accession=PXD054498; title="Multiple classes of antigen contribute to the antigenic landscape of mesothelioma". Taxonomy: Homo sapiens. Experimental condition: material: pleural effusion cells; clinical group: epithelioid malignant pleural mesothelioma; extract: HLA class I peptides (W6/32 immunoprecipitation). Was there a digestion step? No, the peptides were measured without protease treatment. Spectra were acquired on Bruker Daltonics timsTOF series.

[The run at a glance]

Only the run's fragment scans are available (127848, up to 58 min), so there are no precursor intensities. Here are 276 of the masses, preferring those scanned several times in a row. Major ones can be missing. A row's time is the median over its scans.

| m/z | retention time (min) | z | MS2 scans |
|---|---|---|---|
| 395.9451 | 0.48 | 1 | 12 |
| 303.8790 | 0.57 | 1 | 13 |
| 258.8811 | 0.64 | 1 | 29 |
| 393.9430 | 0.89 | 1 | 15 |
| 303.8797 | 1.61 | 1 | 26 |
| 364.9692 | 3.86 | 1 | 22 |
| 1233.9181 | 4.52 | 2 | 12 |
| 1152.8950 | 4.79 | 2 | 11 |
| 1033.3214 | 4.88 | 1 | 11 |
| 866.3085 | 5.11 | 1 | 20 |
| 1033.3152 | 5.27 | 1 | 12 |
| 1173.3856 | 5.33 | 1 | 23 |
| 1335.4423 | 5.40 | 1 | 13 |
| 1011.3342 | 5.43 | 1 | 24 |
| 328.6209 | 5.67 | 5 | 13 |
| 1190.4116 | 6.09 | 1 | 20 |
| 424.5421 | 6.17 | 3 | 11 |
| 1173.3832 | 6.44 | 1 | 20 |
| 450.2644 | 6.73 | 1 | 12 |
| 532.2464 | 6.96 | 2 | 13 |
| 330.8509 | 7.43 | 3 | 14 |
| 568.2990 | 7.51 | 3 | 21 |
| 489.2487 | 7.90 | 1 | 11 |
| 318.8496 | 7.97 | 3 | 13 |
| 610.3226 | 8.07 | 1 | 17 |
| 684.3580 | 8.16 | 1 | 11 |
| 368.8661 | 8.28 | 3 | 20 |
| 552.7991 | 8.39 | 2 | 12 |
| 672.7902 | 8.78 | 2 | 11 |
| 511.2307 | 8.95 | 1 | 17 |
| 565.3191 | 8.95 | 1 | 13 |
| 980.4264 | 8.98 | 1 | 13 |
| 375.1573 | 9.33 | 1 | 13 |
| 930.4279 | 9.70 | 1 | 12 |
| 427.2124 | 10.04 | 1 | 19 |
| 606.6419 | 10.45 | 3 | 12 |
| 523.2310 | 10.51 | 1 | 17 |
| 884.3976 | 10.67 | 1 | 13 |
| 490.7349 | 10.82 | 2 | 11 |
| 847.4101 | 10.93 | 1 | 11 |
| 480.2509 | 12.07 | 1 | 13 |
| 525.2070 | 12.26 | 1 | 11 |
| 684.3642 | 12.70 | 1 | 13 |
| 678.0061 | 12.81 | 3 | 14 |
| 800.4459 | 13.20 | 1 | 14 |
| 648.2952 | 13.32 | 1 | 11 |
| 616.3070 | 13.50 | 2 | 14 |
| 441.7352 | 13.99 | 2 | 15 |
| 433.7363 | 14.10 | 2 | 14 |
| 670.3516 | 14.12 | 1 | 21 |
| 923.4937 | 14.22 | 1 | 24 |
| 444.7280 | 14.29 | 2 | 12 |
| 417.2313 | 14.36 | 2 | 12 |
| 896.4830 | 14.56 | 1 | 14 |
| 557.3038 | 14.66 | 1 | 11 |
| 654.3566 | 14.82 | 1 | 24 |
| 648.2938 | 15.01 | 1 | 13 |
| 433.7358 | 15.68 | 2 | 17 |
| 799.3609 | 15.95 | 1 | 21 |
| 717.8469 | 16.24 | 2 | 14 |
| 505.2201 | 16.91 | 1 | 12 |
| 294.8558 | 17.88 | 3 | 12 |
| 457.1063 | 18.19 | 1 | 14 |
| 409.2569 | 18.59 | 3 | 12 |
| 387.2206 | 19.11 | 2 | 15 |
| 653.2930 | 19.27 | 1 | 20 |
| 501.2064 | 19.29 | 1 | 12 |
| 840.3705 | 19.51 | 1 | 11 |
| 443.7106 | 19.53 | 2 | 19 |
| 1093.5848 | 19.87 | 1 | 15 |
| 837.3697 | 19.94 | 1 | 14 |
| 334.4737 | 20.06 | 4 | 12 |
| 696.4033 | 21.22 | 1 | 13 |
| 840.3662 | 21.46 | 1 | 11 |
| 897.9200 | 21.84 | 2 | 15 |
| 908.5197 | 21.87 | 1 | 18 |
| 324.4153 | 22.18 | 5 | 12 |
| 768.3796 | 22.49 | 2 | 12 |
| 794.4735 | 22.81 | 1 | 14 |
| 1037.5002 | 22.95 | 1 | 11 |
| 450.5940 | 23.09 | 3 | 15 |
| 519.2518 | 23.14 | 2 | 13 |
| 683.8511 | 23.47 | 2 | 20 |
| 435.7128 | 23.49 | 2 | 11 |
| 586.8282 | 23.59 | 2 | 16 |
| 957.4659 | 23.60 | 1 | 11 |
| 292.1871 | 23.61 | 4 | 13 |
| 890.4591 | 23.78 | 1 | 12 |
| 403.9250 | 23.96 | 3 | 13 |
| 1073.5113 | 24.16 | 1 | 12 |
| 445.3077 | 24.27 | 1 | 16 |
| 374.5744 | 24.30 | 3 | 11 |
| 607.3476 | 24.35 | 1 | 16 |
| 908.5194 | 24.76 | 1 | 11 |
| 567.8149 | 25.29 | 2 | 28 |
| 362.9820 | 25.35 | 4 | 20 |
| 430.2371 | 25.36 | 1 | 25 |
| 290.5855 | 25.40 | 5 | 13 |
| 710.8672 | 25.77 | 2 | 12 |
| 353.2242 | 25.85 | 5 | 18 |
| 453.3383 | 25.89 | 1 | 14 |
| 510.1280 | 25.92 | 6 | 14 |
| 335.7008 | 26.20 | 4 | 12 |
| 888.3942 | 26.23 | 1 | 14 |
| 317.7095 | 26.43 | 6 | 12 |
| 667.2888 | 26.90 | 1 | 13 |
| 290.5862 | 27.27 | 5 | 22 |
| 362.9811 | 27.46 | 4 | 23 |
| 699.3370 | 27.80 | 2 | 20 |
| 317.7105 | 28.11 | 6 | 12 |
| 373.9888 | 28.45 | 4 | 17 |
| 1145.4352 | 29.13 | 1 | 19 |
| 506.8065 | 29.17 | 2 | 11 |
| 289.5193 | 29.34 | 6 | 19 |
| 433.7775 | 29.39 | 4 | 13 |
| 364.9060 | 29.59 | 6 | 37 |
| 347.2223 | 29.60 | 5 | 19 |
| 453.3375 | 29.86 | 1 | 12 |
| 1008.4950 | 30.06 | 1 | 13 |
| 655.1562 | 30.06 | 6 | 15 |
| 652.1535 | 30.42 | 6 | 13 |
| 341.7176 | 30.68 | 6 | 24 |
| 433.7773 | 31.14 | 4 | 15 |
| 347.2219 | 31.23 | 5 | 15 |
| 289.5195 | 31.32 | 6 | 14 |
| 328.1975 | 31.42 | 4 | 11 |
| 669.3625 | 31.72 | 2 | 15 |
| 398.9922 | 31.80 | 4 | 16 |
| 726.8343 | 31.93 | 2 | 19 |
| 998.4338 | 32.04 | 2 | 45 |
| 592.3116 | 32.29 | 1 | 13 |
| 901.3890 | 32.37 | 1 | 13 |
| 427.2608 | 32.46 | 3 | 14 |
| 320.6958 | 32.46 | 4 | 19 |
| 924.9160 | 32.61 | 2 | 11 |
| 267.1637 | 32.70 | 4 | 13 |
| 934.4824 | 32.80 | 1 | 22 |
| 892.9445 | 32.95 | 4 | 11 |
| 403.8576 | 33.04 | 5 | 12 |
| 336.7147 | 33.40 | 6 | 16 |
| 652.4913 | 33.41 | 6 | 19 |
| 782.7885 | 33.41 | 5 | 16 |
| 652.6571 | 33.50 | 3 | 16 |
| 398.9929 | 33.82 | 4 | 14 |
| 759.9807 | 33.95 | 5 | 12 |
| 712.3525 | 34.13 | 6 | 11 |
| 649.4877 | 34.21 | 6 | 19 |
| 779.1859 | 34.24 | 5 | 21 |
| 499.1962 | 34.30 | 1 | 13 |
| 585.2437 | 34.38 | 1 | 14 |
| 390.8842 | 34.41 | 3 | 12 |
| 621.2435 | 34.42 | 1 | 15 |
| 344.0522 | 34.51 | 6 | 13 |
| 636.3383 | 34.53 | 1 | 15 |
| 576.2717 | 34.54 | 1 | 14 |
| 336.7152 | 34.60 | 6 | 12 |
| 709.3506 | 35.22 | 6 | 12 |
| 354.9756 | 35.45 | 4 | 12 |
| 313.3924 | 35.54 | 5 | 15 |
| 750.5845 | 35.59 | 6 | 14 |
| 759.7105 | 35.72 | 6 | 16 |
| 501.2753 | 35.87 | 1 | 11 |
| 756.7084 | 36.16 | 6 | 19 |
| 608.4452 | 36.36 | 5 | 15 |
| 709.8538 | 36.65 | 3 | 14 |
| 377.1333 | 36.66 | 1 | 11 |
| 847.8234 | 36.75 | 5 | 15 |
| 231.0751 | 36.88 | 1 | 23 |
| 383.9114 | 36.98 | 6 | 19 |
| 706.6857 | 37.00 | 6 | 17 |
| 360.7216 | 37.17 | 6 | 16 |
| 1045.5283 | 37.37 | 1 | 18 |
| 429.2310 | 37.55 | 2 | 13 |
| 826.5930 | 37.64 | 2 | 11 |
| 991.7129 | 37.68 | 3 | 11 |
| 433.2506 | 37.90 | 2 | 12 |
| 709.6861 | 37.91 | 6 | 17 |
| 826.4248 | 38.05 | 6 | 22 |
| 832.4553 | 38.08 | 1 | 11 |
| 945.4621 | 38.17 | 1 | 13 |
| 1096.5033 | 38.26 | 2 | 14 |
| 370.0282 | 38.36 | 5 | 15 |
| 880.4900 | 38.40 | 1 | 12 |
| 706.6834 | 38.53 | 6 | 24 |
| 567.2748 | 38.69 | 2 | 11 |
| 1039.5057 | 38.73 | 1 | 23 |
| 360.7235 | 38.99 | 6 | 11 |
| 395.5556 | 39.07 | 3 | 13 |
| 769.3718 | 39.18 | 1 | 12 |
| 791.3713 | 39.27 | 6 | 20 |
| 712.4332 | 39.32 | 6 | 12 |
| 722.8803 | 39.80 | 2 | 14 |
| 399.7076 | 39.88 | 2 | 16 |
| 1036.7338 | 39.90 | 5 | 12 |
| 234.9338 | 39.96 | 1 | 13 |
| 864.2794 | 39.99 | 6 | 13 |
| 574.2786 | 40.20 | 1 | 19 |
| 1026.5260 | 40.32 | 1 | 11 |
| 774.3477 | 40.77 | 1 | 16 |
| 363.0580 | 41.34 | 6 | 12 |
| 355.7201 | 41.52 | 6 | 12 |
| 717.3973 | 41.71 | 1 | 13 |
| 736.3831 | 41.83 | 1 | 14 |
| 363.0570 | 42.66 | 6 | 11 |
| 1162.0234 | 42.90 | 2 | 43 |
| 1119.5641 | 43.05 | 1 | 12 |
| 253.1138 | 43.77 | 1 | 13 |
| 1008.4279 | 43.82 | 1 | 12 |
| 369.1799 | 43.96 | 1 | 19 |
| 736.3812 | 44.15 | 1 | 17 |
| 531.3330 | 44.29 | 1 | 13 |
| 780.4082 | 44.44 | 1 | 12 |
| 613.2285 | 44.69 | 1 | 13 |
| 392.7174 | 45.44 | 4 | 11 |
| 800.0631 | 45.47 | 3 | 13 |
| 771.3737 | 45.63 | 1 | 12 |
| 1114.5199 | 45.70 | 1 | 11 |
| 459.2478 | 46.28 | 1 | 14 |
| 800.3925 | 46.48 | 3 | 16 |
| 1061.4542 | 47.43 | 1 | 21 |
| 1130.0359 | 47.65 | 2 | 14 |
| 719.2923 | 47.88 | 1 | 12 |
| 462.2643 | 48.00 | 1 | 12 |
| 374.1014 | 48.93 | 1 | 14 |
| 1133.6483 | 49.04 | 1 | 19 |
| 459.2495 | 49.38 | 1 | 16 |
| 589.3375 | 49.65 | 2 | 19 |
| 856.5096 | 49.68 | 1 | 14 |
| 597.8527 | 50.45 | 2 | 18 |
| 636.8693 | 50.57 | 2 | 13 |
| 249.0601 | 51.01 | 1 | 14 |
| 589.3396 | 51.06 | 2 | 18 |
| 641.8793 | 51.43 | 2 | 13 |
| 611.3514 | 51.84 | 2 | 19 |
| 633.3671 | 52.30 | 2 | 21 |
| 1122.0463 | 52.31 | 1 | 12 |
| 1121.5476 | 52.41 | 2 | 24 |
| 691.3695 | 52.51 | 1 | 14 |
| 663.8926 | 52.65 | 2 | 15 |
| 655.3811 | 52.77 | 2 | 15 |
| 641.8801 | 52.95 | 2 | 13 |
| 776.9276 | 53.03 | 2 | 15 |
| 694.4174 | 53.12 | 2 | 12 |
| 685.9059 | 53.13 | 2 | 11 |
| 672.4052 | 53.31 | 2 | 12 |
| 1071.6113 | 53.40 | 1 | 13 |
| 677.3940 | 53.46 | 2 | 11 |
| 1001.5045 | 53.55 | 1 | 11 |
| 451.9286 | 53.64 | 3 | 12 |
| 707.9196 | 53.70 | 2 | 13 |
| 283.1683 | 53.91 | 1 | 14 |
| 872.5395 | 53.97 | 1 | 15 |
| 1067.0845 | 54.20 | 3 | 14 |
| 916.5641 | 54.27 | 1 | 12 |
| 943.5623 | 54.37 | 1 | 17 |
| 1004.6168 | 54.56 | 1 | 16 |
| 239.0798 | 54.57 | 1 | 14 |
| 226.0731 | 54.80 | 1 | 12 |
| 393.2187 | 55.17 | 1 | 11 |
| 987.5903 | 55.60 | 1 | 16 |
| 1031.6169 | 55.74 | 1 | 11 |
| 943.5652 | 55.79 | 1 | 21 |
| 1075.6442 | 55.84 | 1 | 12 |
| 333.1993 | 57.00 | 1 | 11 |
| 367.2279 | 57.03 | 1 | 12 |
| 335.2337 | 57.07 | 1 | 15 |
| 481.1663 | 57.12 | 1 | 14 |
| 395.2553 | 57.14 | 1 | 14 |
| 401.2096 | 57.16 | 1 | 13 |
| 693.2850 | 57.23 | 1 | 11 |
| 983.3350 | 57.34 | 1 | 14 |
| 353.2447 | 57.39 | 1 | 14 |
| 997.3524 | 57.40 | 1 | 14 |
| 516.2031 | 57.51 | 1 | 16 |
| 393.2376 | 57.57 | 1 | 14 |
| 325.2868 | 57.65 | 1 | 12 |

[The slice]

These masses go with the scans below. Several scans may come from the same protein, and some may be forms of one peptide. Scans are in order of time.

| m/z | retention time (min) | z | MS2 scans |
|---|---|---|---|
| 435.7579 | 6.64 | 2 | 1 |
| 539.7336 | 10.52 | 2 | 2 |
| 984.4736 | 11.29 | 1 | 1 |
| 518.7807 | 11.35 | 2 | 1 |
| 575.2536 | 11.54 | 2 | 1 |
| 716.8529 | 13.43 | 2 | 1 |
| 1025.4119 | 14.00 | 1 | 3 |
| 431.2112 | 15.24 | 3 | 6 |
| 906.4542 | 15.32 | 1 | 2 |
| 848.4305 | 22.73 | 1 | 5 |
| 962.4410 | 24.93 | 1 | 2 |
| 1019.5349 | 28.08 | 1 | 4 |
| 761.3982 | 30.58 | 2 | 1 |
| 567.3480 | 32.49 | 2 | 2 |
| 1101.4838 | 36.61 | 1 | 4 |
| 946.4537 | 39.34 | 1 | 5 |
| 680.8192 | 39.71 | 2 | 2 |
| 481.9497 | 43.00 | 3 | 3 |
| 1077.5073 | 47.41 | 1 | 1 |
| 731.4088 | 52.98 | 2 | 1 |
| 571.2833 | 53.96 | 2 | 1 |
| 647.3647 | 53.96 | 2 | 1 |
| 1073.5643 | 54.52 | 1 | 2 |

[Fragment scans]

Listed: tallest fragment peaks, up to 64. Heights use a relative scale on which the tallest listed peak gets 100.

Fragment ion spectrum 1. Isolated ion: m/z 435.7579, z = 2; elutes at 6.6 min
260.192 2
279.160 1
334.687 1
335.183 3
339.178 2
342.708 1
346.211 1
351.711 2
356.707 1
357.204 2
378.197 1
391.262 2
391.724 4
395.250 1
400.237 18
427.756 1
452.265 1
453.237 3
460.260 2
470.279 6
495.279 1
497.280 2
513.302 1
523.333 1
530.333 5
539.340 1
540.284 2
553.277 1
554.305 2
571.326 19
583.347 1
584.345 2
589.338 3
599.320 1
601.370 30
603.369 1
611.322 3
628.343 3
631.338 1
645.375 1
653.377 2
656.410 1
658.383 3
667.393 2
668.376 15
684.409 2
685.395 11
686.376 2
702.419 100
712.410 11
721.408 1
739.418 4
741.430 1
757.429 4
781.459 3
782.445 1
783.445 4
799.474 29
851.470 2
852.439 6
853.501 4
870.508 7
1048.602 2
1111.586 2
Call: APTARNKL
Reliability: 99%
Annotation:
y2	260.19
y4	530.33
y5	601.37
y6	702.42
y6^2	351.71
y7	799.47
y7^2	400.24
b5	497.28
b6	611.32
b7	739.42
y3-NH3	357.20
y4-NH3	513.30
y5-NH3	584.35
y6-H2O	684.41
y6-NH3	685.40
y6-H2O^2	342.71
y7-H2O	781.46
y7-NH3	782.45
y7-NH3^2	391.72
b7-H2O	721.41
prec	870.51
internal ARNK	470.28
internal PTARN	540.28
internal PTARNK	668.38

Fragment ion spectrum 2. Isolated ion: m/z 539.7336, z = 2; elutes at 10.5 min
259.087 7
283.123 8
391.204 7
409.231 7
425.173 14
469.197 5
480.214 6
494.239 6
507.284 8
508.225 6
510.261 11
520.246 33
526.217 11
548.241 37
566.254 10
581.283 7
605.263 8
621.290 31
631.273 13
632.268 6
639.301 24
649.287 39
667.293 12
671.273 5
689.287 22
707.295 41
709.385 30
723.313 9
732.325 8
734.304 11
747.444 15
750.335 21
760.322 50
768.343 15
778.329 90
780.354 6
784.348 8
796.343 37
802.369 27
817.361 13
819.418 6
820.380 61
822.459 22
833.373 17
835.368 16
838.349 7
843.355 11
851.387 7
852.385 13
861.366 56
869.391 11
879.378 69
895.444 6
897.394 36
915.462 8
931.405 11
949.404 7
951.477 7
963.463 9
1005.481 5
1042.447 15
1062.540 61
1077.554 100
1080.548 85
Call: EELGHTETY
Reliability: 99%
Annotation:
y2	283.12
y6	707.30
y7	820.38
y8	949.40
b2	259.09
b5	566.25
b6	667.29
b7	796.34
b8	897.39
y5-H2O	632.27
y6-H2O	689.29
y7-H2O	802.37
y8-H2O	931.41
b5-H2O	548.24
b6-H2O	649.29
b7-H2O	778.33
b8-H2O	879.38
a6	639.30
a7	768.34
a8	869.39
internal GHTE	425.17
internal HTET	469.20

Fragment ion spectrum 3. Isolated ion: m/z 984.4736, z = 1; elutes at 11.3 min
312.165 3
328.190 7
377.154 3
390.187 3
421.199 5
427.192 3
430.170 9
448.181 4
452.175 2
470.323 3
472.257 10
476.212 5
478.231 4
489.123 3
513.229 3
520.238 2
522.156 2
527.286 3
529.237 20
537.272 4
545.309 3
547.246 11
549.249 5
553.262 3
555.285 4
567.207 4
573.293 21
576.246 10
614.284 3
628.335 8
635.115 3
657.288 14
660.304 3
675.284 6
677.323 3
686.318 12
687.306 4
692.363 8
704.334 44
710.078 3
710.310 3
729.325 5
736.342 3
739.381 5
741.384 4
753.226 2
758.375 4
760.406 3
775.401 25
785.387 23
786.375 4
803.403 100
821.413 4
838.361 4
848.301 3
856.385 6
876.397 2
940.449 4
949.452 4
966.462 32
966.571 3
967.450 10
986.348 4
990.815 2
Call: KQASGTMVY
Reliability: 99%
Annotation:
y4	513.23
y6	657.29
y8	856.39
b3	328.19
b5	472.26
b6	573.29
b7	704.33
b8	803.40
y7-H2O	710.31
y8-H2O	838.36
b6-H2O	555.29
b7-H2O	686.32
b7-NH3	687.31
b8-H2O	785.39
b8-NH3	786.38
a8	775.40
prec-H2O	966.46
prec-NH3	967.45

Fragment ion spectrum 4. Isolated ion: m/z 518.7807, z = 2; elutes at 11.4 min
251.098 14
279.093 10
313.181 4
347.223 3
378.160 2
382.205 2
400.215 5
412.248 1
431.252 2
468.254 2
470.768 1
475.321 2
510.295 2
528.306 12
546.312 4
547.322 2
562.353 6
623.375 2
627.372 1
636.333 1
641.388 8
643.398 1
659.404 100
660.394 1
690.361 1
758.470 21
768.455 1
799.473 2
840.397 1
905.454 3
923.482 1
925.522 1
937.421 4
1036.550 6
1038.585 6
Call: DYVPSKSKI
Reliability: 99%
Annotation:
y3	347.22
y4	475.32
y5	562.35
y6	659.40
y7	758.47
b2	279.09
b3	378.16
b6	690.36
b8	905.45
y6-H2O	641.39
a2	251.10
prec	1036.55
internal PSK	313.18
internal PSKS	400.22
internal VPSK	412.25
internal SKSK	431.25
internal PSKSK	528.31

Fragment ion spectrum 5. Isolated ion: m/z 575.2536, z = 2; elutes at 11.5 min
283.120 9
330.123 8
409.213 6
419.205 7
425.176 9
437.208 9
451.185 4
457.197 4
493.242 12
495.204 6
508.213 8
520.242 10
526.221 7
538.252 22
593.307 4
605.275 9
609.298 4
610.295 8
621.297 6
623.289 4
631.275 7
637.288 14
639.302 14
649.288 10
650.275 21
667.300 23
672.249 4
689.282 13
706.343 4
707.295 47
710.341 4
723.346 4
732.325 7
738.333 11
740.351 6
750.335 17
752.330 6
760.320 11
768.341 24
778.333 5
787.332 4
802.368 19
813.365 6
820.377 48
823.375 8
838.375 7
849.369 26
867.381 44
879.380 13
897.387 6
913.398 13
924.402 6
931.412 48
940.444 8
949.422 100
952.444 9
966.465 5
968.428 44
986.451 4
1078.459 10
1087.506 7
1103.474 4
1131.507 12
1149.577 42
Relative to scan 2, this peptide measures about 71.04 Da heavier. Shared peaks include that scan's y2, y6, y7 and y8. Shifted by that mass: scan 2's b2 to 330.12 (b3 here), b5 to 637.29 (b6 here), b6 to 738.33 (b7 here), b7 to 867.38 (b8 here), b8 to 968.43 (b9 here).
Call: AEELGHTETY
Reliability: 99%
Annotation:
y2	283.12
y5	650.28
y6	707.30
y7	820.38
y8	949.42
y9	1078.46
b3	330.12
b6	637.29
b7	738.33
b8	867.38
b9	968.43
y4-H2O	495.20
y6-H2O	689.28
y7-H2O	802.37
y8-H2O	931.41
b8-H2O	849.37
a6	609.30
a7	710.34
internal LGHT	409.21
internal GHTE	425.18
internal ELGH	437.21

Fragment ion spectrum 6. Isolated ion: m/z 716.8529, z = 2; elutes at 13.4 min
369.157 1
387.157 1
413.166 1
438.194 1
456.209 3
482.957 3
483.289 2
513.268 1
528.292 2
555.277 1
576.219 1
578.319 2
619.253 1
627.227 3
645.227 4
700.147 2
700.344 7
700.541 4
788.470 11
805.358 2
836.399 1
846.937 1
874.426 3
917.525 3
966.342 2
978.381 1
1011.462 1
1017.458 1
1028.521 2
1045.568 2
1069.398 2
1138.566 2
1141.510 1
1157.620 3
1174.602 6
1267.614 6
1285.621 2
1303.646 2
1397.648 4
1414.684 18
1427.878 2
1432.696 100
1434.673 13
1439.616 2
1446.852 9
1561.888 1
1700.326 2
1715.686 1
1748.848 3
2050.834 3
Call: EEEQEPLRKQF
Reliability: 99%
Annotation:
y6	788.47
y8	1045.57
y9	1174.60
y10	1303.65
b5	645.23
b8	1011.46
b10	1267.61
y10-H2O	1285.62
b5-H2O	627.23
prec	1432.70

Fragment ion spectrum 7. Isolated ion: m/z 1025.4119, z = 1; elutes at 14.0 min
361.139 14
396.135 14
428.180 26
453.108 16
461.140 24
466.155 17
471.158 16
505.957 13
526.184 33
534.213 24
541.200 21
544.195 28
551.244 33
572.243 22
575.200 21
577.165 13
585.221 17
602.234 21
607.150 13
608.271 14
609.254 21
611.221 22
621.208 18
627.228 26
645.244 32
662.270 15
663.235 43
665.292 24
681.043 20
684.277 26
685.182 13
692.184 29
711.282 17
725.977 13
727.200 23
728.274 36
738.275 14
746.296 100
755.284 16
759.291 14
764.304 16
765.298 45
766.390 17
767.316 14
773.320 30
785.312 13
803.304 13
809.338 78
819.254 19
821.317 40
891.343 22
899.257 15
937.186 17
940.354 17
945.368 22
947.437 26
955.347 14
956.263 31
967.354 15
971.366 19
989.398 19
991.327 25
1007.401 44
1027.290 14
Call: SEGSGGSTTGW
Reliability: 99%
Annotation:
y5	551.24
y6	608.27
y7	665.29
y9	809.34
b4	361.14
b8	663.24
b9	764.30
b10	821.32
b7-H2O	544.20
b8-H2O	645.24
b9-H2O	746.30
b10-H2O	803.30
prec-H2O	1007.40

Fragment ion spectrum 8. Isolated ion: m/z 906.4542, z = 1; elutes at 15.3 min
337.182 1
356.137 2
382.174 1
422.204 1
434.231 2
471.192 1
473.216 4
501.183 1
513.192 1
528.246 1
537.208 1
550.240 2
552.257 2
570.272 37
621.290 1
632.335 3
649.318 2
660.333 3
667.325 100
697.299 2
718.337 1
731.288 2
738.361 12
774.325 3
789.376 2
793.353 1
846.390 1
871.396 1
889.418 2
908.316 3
Call: APAPPPEEV
Reliability: 99%
Annotation:
y4	473.22
y5	570.27
y6	667.33
y7	738.36
b4	337.18
b5	434.23
b7	660.33
b8	789.38
y5-H2O	552.26
y6-H2O	649.32
a7	632.34
prec-NH3	889.42
internal PEE	356.14
internal PPPEE	550.24

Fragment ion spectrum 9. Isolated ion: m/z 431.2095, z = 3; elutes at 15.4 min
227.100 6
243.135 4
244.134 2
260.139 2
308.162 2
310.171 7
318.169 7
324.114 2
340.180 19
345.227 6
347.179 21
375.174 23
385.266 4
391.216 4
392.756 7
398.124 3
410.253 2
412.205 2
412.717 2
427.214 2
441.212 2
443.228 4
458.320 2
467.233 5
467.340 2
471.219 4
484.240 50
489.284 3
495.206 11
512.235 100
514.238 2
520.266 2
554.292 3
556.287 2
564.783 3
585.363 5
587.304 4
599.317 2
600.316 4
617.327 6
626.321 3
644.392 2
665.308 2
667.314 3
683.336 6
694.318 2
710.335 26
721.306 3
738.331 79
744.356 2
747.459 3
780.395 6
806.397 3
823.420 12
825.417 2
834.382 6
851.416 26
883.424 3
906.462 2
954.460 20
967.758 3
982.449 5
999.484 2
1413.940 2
Call: RSMHPELMKY
Reliability: 99%
Annotation:
y2	310.17
y3	441.21
y4	554.29
y5	683.34
y6	780.40
b2	244.13
b3	375.17
b4	512.24
b6	738.33
b7	851.42
b8	982.45
y5-H2O	665.31
b4-NH3	495.21
b6-NH3	721.31
b7-NH3	834.38
a3	347.18
a4	484.24
a6	710.34
a7	823.42
a8	954.46
internal PE	227.10
internal EL	243.14
internal MK	260.14
internal PEL	340.18
internal PELM	471.22
internal PELMK	599.32

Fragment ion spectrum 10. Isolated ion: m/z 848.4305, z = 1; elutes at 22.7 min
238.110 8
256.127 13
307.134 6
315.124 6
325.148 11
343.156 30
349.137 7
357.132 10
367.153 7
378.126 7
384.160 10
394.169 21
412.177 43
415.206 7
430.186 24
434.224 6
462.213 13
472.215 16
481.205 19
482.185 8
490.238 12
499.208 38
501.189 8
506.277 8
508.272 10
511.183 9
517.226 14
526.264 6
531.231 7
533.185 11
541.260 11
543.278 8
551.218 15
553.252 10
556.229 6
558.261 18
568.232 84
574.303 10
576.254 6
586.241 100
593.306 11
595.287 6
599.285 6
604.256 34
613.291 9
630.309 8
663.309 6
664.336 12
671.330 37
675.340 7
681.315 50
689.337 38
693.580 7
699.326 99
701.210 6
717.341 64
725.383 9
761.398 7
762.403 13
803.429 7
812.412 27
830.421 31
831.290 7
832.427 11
Call: SPASSSSLL
Reliability: 99%
Annotation:
y5	506.28
y6	593.31
y7	664.34
y8	761.40
b3	256.13
b4	343.16
b5	430.19
b6	517.23
b7	604.26
b8	717.34
b4-H2O	325.15
b5-H2O	412.18
b6-H2O	499.21
b7-H2O	586.24
b8-H2O	699.33
a7	576.25
a8	689.34
prec-H2O	830.42
internal SSSS	349.14

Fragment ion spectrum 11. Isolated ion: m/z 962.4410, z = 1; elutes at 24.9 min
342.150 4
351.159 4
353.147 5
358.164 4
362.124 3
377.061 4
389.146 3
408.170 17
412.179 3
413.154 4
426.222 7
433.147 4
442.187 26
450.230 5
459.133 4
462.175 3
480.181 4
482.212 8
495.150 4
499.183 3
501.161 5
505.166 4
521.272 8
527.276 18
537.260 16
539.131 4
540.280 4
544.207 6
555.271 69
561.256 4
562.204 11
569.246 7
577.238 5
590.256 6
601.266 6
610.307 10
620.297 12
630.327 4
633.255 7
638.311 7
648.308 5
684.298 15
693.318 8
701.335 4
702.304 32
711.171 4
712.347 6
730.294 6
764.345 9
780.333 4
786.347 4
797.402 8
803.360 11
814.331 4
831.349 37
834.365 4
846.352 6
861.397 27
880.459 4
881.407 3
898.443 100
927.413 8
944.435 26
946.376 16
Call: TPAGDIM(+15.99)EL
Reliability: 99%
Annotation:
y3	408.17
y4	521.27
y6	693.32
y7	764.35
y8	861.40
b5	442.19
b6	555.27
b7	702.30
b8	831.35
y8-CH4SO	797.40
b6-H2O	537.26
b7-CH4SO	638.31
b7-H2O	684.30
a6	527.28
a8	803.36
prec-CH4SO	898.44
prec-H2O	944.44
internal PAGDIM(+15.99)	601.27

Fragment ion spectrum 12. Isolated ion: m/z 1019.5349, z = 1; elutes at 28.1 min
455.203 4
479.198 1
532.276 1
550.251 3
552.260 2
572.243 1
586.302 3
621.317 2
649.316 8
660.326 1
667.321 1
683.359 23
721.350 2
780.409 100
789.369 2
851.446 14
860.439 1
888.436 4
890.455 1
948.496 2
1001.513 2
Against scan 8, this peptide measures about 113.08 Da heavier. Shared peaks include that scan's b7 and b8. Moved by the same mass: scan 8's y4 to 586.30 (y5 here), y5 to 683.36 (y6 here), y6 to 780.41 (y7 here), y7 to 851.45 (y8 here).
Call: APAPPPEEVL
Reliability: 99%
Annotation:
y5	586.30
y6	683.36
y7	780.41
y8	851.45
y9	948.50
b7	660.33
b8	789.37
b9	888.44
a9	860.44
prec-H2O	1001.51
internal PEEV	455.20
internal PPPEE	550.25
internal PPEEV	552.26
internal PPPEEV	649.32

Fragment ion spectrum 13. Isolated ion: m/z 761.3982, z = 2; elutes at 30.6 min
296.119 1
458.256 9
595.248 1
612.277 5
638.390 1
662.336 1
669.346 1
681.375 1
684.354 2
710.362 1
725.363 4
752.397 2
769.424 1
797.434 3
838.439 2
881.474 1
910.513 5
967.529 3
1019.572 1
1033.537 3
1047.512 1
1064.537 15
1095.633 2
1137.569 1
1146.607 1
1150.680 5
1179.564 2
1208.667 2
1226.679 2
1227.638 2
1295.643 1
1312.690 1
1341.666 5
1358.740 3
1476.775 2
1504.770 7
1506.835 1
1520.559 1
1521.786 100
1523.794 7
Call: KTIDPELLGKMNY
Reliability: 99%
Annotation:
y2	296.12
y5	612.28
y6	725.36
y7	838.44
y9	1064.54
y10	1179.56
b4	458.26
b6	684.35
b7	797.43
b8	910.51
b9	967.53
b10	1095.63
b11	1226.68
y5-NH3	595.25
y9-NH3	1047.51
b11-H2O	1208.67
b12-NH3^2	662.34
prec-H2O^2	752.40
prec	1521.79
internal PELLGK	638.39

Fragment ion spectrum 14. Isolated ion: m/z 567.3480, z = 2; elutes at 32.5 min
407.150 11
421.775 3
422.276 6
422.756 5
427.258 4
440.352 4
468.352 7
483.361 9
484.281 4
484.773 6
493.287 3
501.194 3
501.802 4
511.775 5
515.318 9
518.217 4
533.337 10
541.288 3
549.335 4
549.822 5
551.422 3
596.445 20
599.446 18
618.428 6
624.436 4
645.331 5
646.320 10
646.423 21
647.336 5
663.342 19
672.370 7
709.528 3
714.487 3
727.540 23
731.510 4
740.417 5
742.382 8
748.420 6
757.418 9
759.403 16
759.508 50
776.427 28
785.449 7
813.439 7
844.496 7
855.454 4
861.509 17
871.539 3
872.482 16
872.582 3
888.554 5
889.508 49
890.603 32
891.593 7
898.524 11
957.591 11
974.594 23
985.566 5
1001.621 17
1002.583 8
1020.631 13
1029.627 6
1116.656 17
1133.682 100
Call: NEYKKILLL
Reliability: 99%
Annotation:
y5	599.45
y6	727.54
y7	890.60
b3	407.15
b5	663.34
b6	776.43
b7	889.51
b8	1002.58
b8^2	501.80
b4-NH3	518.22
b5-H2O	645.33
b5-NH3	646.32
b6-NH3	759.40
b7-NH3	872.48
b8-NH3	985.57
b8-NH3^2	493.29
a7	861.51
a8	974.59
prec	1133.68
internal KILL	468.35
internal KKIL	483.36
internal YKKI	533.34
y7 iso1	891.59

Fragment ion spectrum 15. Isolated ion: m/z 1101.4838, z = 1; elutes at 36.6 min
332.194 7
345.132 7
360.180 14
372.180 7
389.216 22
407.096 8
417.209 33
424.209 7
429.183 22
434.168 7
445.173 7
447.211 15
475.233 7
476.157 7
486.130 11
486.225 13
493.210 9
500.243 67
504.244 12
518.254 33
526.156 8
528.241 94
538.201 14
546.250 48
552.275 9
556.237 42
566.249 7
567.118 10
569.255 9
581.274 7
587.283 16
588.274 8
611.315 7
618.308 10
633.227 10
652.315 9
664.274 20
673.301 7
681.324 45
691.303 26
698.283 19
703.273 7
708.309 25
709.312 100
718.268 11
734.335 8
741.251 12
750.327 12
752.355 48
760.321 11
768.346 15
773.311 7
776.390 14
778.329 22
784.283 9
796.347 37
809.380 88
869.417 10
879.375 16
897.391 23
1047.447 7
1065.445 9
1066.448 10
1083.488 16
Call: EYGPVYSTW
Reliability: 99%
Annotation:
y4	556.24
y6	752.36
y7	809.38
b5	546.25
b6	709.31
b7	796.35
b8	897.39
y6-H2O	734.34
b5-H2O	528.24
b6-H2O	691.30
b7-H2O	778.33
b8-H2O	879.38
a5	518.25
a6	681.32
a7	768.35
internal YGPV	417.21

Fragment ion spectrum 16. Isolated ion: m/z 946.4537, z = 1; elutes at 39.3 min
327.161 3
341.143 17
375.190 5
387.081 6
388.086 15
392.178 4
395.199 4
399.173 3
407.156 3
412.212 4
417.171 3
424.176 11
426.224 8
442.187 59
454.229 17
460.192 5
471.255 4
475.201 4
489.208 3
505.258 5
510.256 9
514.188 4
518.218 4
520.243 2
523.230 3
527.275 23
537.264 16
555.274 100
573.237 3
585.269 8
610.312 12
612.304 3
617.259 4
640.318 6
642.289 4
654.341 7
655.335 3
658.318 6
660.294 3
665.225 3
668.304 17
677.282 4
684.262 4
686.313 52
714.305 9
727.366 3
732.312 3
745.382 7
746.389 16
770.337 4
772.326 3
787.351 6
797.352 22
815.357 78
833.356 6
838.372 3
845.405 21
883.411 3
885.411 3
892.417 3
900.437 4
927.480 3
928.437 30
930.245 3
Relative to scan 11, the neutral mass is about 15.99 Da lighter. Recurring here: that scan's b5 and b6. Shifted by that mass: scan 11's b7 to 686.31, b8 to 815.36, y3 to 392.18, y8 to 845.41.
Call: TPAGDIMEL
Reliability: 99%
Annotation:
y3	392.18
y4	505.26
y8	845.41
b4	327.16
b5	442.19
b6	555.27
b7	686.31
b8	815.36
b5-H2O	424.18
b6-H2O	537.26
b7-H2O	668.30
b8-H2O	797.35
a6	527.28
a7	658.32
a8	787.35
prec-H2O	928.44
internal PAGD	341.14
internal GDIM	417.17
internal PAGDI	454.23
internal PAGDIM	585.27

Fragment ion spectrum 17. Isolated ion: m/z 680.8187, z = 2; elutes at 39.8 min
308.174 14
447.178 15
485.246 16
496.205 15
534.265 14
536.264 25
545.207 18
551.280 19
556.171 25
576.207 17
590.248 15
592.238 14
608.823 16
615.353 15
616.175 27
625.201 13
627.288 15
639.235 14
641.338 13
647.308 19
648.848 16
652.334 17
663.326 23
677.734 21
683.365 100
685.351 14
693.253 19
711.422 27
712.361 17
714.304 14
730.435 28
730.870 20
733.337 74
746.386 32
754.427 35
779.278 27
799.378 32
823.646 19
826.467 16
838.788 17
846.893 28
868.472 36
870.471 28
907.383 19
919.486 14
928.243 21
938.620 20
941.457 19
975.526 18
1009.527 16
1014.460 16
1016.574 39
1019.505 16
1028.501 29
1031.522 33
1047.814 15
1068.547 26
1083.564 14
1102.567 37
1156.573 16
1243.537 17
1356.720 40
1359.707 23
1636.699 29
Call: EEAYNAVVRYF
Reliability: 99%
Annotation:
y3	485.25
y5	683.37
y6	754.43
y7	868.47
y8	1031.52
y9	1102.57
b9-H2O	1014.46

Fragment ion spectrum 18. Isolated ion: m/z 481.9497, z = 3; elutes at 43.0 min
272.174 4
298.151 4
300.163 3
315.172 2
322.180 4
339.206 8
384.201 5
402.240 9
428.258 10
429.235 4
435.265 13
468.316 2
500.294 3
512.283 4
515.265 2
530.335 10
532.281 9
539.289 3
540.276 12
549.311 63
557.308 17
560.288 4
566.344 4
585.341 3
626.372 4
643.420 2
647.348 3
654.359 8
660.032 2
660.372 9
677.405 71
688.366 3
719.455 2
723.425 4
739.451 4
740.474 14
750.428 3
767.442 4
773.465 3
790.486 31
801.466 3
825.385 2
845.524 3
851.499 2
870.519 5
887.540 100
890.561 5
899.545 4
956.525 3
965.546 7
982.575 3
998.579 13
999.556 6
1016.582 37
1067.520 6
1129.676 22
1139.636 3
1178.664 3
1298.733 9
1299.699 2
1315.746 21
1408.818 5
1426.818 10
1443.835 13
Call: KWLEPLKNLRF
Reliability: 99%
Annotation:
y2	322.18
y3	435.27
y4	549.31
y5	677.41
y5^2	339.21
y6	790.49
y7	887.54
y8	1016.58
y9	1129.68
y10	1315.75
b3	428.26
b4	557.31
b5	654.36
b6	767.44
y4-NH3	532.28
y5-NH3	660.37
y6-NH3	773.47
y7-NH3	870.52
y8-H2O	998.58
y8-NH3	999.56
y10-NH3	1298.73
b2-NH3	298.15
b4-H2O	539.29
b4-NH3	540.28
a6	739.45
prec	1443.84

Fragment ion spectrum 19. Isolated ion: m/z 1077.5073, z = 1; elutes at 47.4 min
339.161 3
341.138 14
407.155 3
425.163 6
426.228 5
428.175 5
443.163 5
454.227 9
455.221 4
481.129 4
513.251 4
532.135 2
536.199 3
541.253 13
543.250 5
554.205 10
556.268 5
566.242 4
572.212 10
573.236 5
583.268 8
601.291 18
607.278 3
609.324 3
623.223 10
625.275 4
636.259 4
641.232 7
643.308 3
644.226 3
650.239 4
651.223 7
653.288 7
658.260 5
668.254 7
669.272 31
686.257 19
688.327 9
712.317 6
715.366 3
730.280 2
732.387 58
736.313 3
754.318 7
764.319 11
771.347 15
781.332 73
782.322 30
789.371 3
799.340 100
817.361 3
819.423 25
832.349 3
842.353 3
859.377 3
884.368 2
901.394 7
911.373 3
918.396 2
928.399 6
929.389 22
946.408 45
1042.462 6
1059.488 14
Call: EESPENLFL
Reliability: 99%
Annotation:
y6	732.39
y7	819.42
b5	572.21
b6	686.26
b7	799.34
b8	946.41
y6-NH3	715.37
b4-H2O	425.16
b5-H2O	554.21
b7-H2O	781.33
b8-H2O	928.40
b8-NH3	929.39
a6	658.26
a7	771.35
prec-H2O	1059.49
internal PEN	341.14
internal SPEN	428.18
internal PENL	454.23
internal PENLF	601.29
b7-H2O iso1	782.32

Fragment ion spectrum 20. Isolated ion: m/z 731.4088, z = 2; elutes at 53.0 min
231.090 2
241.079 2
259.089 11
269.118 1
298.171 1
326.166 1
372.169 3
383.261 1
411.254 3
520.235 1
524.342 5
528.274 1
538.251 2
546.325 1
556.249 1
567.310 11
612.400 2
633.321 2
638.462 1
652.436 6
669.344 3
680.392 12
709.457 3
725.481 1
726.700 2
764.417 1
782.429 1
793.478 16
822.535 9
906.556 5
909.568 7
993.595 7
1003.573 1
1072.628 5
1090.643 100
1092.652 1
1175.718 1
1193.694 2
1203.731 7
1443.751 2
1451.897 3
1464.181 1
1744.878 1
Call: EEIPSLIIKGLSY
Reliability: 99%
Annotation:
y2	269.12
y5	567.31
y6	680.39
y7	793.48
y8	906.56
y9	993.60
y10	1090.64
y11	1203.73
b2	259.09
b3	372.17
b5	556.25
b6	669.34
b7	782.43
b11	1193.69
y10-H2O	1072.63
b2-H2O	241.08
b5-H2O	538.25
b7-H2O	764.42
b11-H2O	1175.72
a2	231.09
internal IPS	298.17
internal IPSL	411.25
internal PSLII	524.34
internal PSLIIK	652.44

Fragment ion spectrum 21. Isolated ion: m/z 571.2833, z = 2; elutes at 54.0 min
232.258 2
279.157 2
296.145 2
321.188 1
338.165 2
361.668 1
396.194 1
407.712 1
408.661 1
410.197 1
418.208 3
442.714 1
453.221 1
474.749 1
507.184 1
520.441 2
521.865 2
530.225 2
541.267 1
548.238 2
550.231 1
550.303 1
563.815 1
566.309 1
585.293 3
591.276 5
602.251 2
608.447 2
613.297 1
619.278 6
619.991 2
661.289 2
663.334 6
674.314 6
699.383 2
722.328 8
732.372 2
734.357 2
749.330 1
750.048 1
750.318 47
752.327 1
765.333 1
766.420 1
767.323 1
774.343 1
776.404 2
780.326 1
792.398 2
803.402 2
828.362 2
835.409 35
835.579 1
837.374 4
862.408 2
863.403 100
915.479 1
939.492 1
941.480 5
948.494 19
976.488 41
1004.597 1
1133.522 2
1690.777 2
Call: AEDRFMLLF
Reliability: 99%
Annotation:
y7	941.48
b5	619.28
b6	750.32
b7	863.40
b8	976.49
b5-NH3	602.25
a5	591.28
a6	722.33
a7	835.41
a8	948.49
internal EDRF	548.24

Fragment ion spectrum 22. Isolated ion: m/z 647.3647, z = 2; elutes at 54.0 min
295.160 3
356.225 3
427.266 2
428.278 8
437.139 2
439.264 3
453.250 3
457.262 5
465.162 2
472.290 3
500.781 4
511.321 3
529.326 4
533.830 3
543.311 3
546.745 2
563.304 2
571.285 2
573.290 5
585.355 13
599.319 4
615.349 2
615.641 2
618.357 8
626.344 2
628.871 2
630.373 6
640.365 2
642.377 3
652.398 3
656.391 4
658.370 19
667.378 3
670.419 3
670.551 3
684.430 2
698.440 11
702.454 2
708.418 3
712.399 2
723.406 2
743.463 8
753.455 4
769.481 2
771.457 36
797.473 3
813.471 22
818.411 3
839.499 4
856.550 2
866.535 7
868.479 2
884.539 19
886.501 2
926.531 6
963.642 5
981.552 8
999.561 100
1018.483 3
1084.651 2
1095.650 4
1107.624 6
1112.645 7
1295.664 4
Call: SVKLTELLDLY
Reliability: 99%
Annotation:
y2	295.16
y9	1107.62
b4	428.28
b5	529.33
b6	658.37
b7	771.46
b8	884.54
b9	999.56
b10	1112.65
y5-H2O	618.36
b5-H2O	511.32
b6-H2O	640.37
b7-H2O	753.46
b8-H2O	866.54
b9-H2O	981.55
b10-NH3	1095.65
a6	630.37
a7	743.46
a8	856.55
a10	1084.65
internal LTEL	457.26

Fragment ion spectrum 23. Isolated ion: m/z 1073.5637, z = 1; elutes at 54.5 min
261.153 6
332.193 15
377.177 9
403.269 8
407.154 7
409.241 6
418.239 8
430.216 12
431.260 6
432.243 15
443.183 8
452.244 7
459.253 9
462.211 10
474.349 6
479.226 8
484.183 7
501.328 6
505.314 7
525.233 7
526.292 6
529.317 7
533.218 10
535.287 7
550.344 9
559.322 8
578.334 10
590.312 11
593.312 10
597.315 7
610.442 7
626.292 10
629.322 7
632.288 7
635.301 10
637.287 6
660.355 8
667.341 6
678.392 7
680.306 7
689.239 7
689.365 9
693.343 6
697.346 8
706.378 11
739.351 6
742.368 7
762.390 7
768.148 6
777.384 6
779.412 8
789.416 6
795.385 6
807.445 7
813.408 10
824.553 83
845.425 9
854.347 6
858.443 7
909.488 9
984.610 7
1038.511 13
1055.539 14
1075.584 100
Call: LFAVFQTTF
Reliability: 99%
Annotation:
y6	742.37
y7	813.41
b2	261.15
b3	332.19
b4	431.26
b5	578.33
b6	706.38
b7	807.45
y4-NH3	479.23
y5-NH3	626.29
y7-H2O	795.39
b6-NH3	689.37
b7-H2O	789.42
a4	403.27
a6	678.39
prec-H2O	1055.54

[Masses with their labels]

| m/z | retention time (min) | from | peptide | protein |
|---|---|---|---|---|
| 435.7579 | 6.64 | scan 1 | APTARNKL | MNDA |
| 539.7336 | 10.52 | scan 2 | EELGHTETY | SBNO2 |
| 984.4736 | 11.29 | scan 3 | KQASGTMVY | MNDA |
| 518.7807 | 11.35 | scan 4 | DYVPSKSKI | SBNO2 |
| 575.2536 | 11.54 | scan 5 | AEELGHTETY | SBNO2 |
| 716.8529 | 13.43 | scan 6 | EEEQEPLRKQF | HCFC1R1 |
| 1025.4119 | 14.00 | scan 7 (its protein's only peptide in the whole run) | SEGSGGSTTGW | CENPB (rests on one peptide) |
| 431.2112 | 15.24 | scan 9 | RSMHPELMKY | DOCK11 |
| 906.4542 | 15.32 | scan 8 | APAPPPEEV | FMNL3 |
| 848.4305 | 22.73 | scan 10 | SPASSSSLL | SNX30 |
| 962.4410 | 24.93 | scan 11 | TPAGDIM(+15.99)EL | HCFC1R1 |
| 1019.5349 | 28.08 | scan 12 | APAPPPEEVL | FMNL3 |
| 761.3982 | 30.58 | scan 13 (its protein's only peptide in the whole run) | KTIDPELLGKMNY | GNS (rests on one peptide) |
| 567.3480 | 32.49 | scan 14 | NEYKKILLL | MNDA |
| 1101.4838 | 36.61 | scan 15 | EYGPVYSTW | SNX30 |
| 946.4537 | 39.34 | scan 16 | TPAGDIMEL | HCFC1R1 |
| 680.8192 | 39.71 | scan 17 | EEAYNAVVRYF | FMNL3 |
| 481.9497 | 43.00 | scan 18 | KWLEPLKNLRF | VIRMA |
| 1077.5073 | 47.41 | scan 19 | EESPENLFL | VIRMA |
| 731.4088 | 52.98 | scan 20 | EEIPSLIIKGLSY | VIRMA |
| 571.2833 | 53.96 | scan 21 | AEDRFMLLF | FMNL3 |
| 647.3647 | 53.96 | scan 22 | SVKLTELLDLY | VIRMA |
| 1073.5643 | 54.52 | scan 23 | LFAVFQTTF | OSMR |

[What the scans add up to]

- Scans 1, 3 and 14: 3 peptides of Myeloid cell nuclear differentiation antigen (MNDA, P41218). These scans cover residues 3-11, 115-122 and 314-322 of its 407 residues.
- Scans 2, 4 and 5: 3 peptides of Protein strawberry notch homolog 2 (SBNO2, Q9Y2G9). These scans cover residues 193-202 and 204-212 of its 1366 residues.
- Scans 6, 11 and 16: 2 peptides of Host cell factor C1 regulator 1 (HCFC1R1, Q9NWW0). These scans cover residues 48-58 and 130-138 of its 138 residues.
- Scans 8, 12, 17 and 21: 4 peptides of Formin-like protein 3 (FMNL3, Q8IVF7). These scans cover residues 507-516, 709-717 and 892-902 of its 1028 residues.
- Scans 10 and 15: 2 peptides of Sorting nexin-30 (SNX30, Q5VWJ9). These scans cover residues 67-75 and 279-287 of its 437 residues.
- Scans 18, 19, 20 and 22: 4 peptides of Protein virilizer homolog (VIRMA, Q69YN4). These scans cover residues 382-392, 405-417, 893-903 and 1446-1454 of its 1812 residues.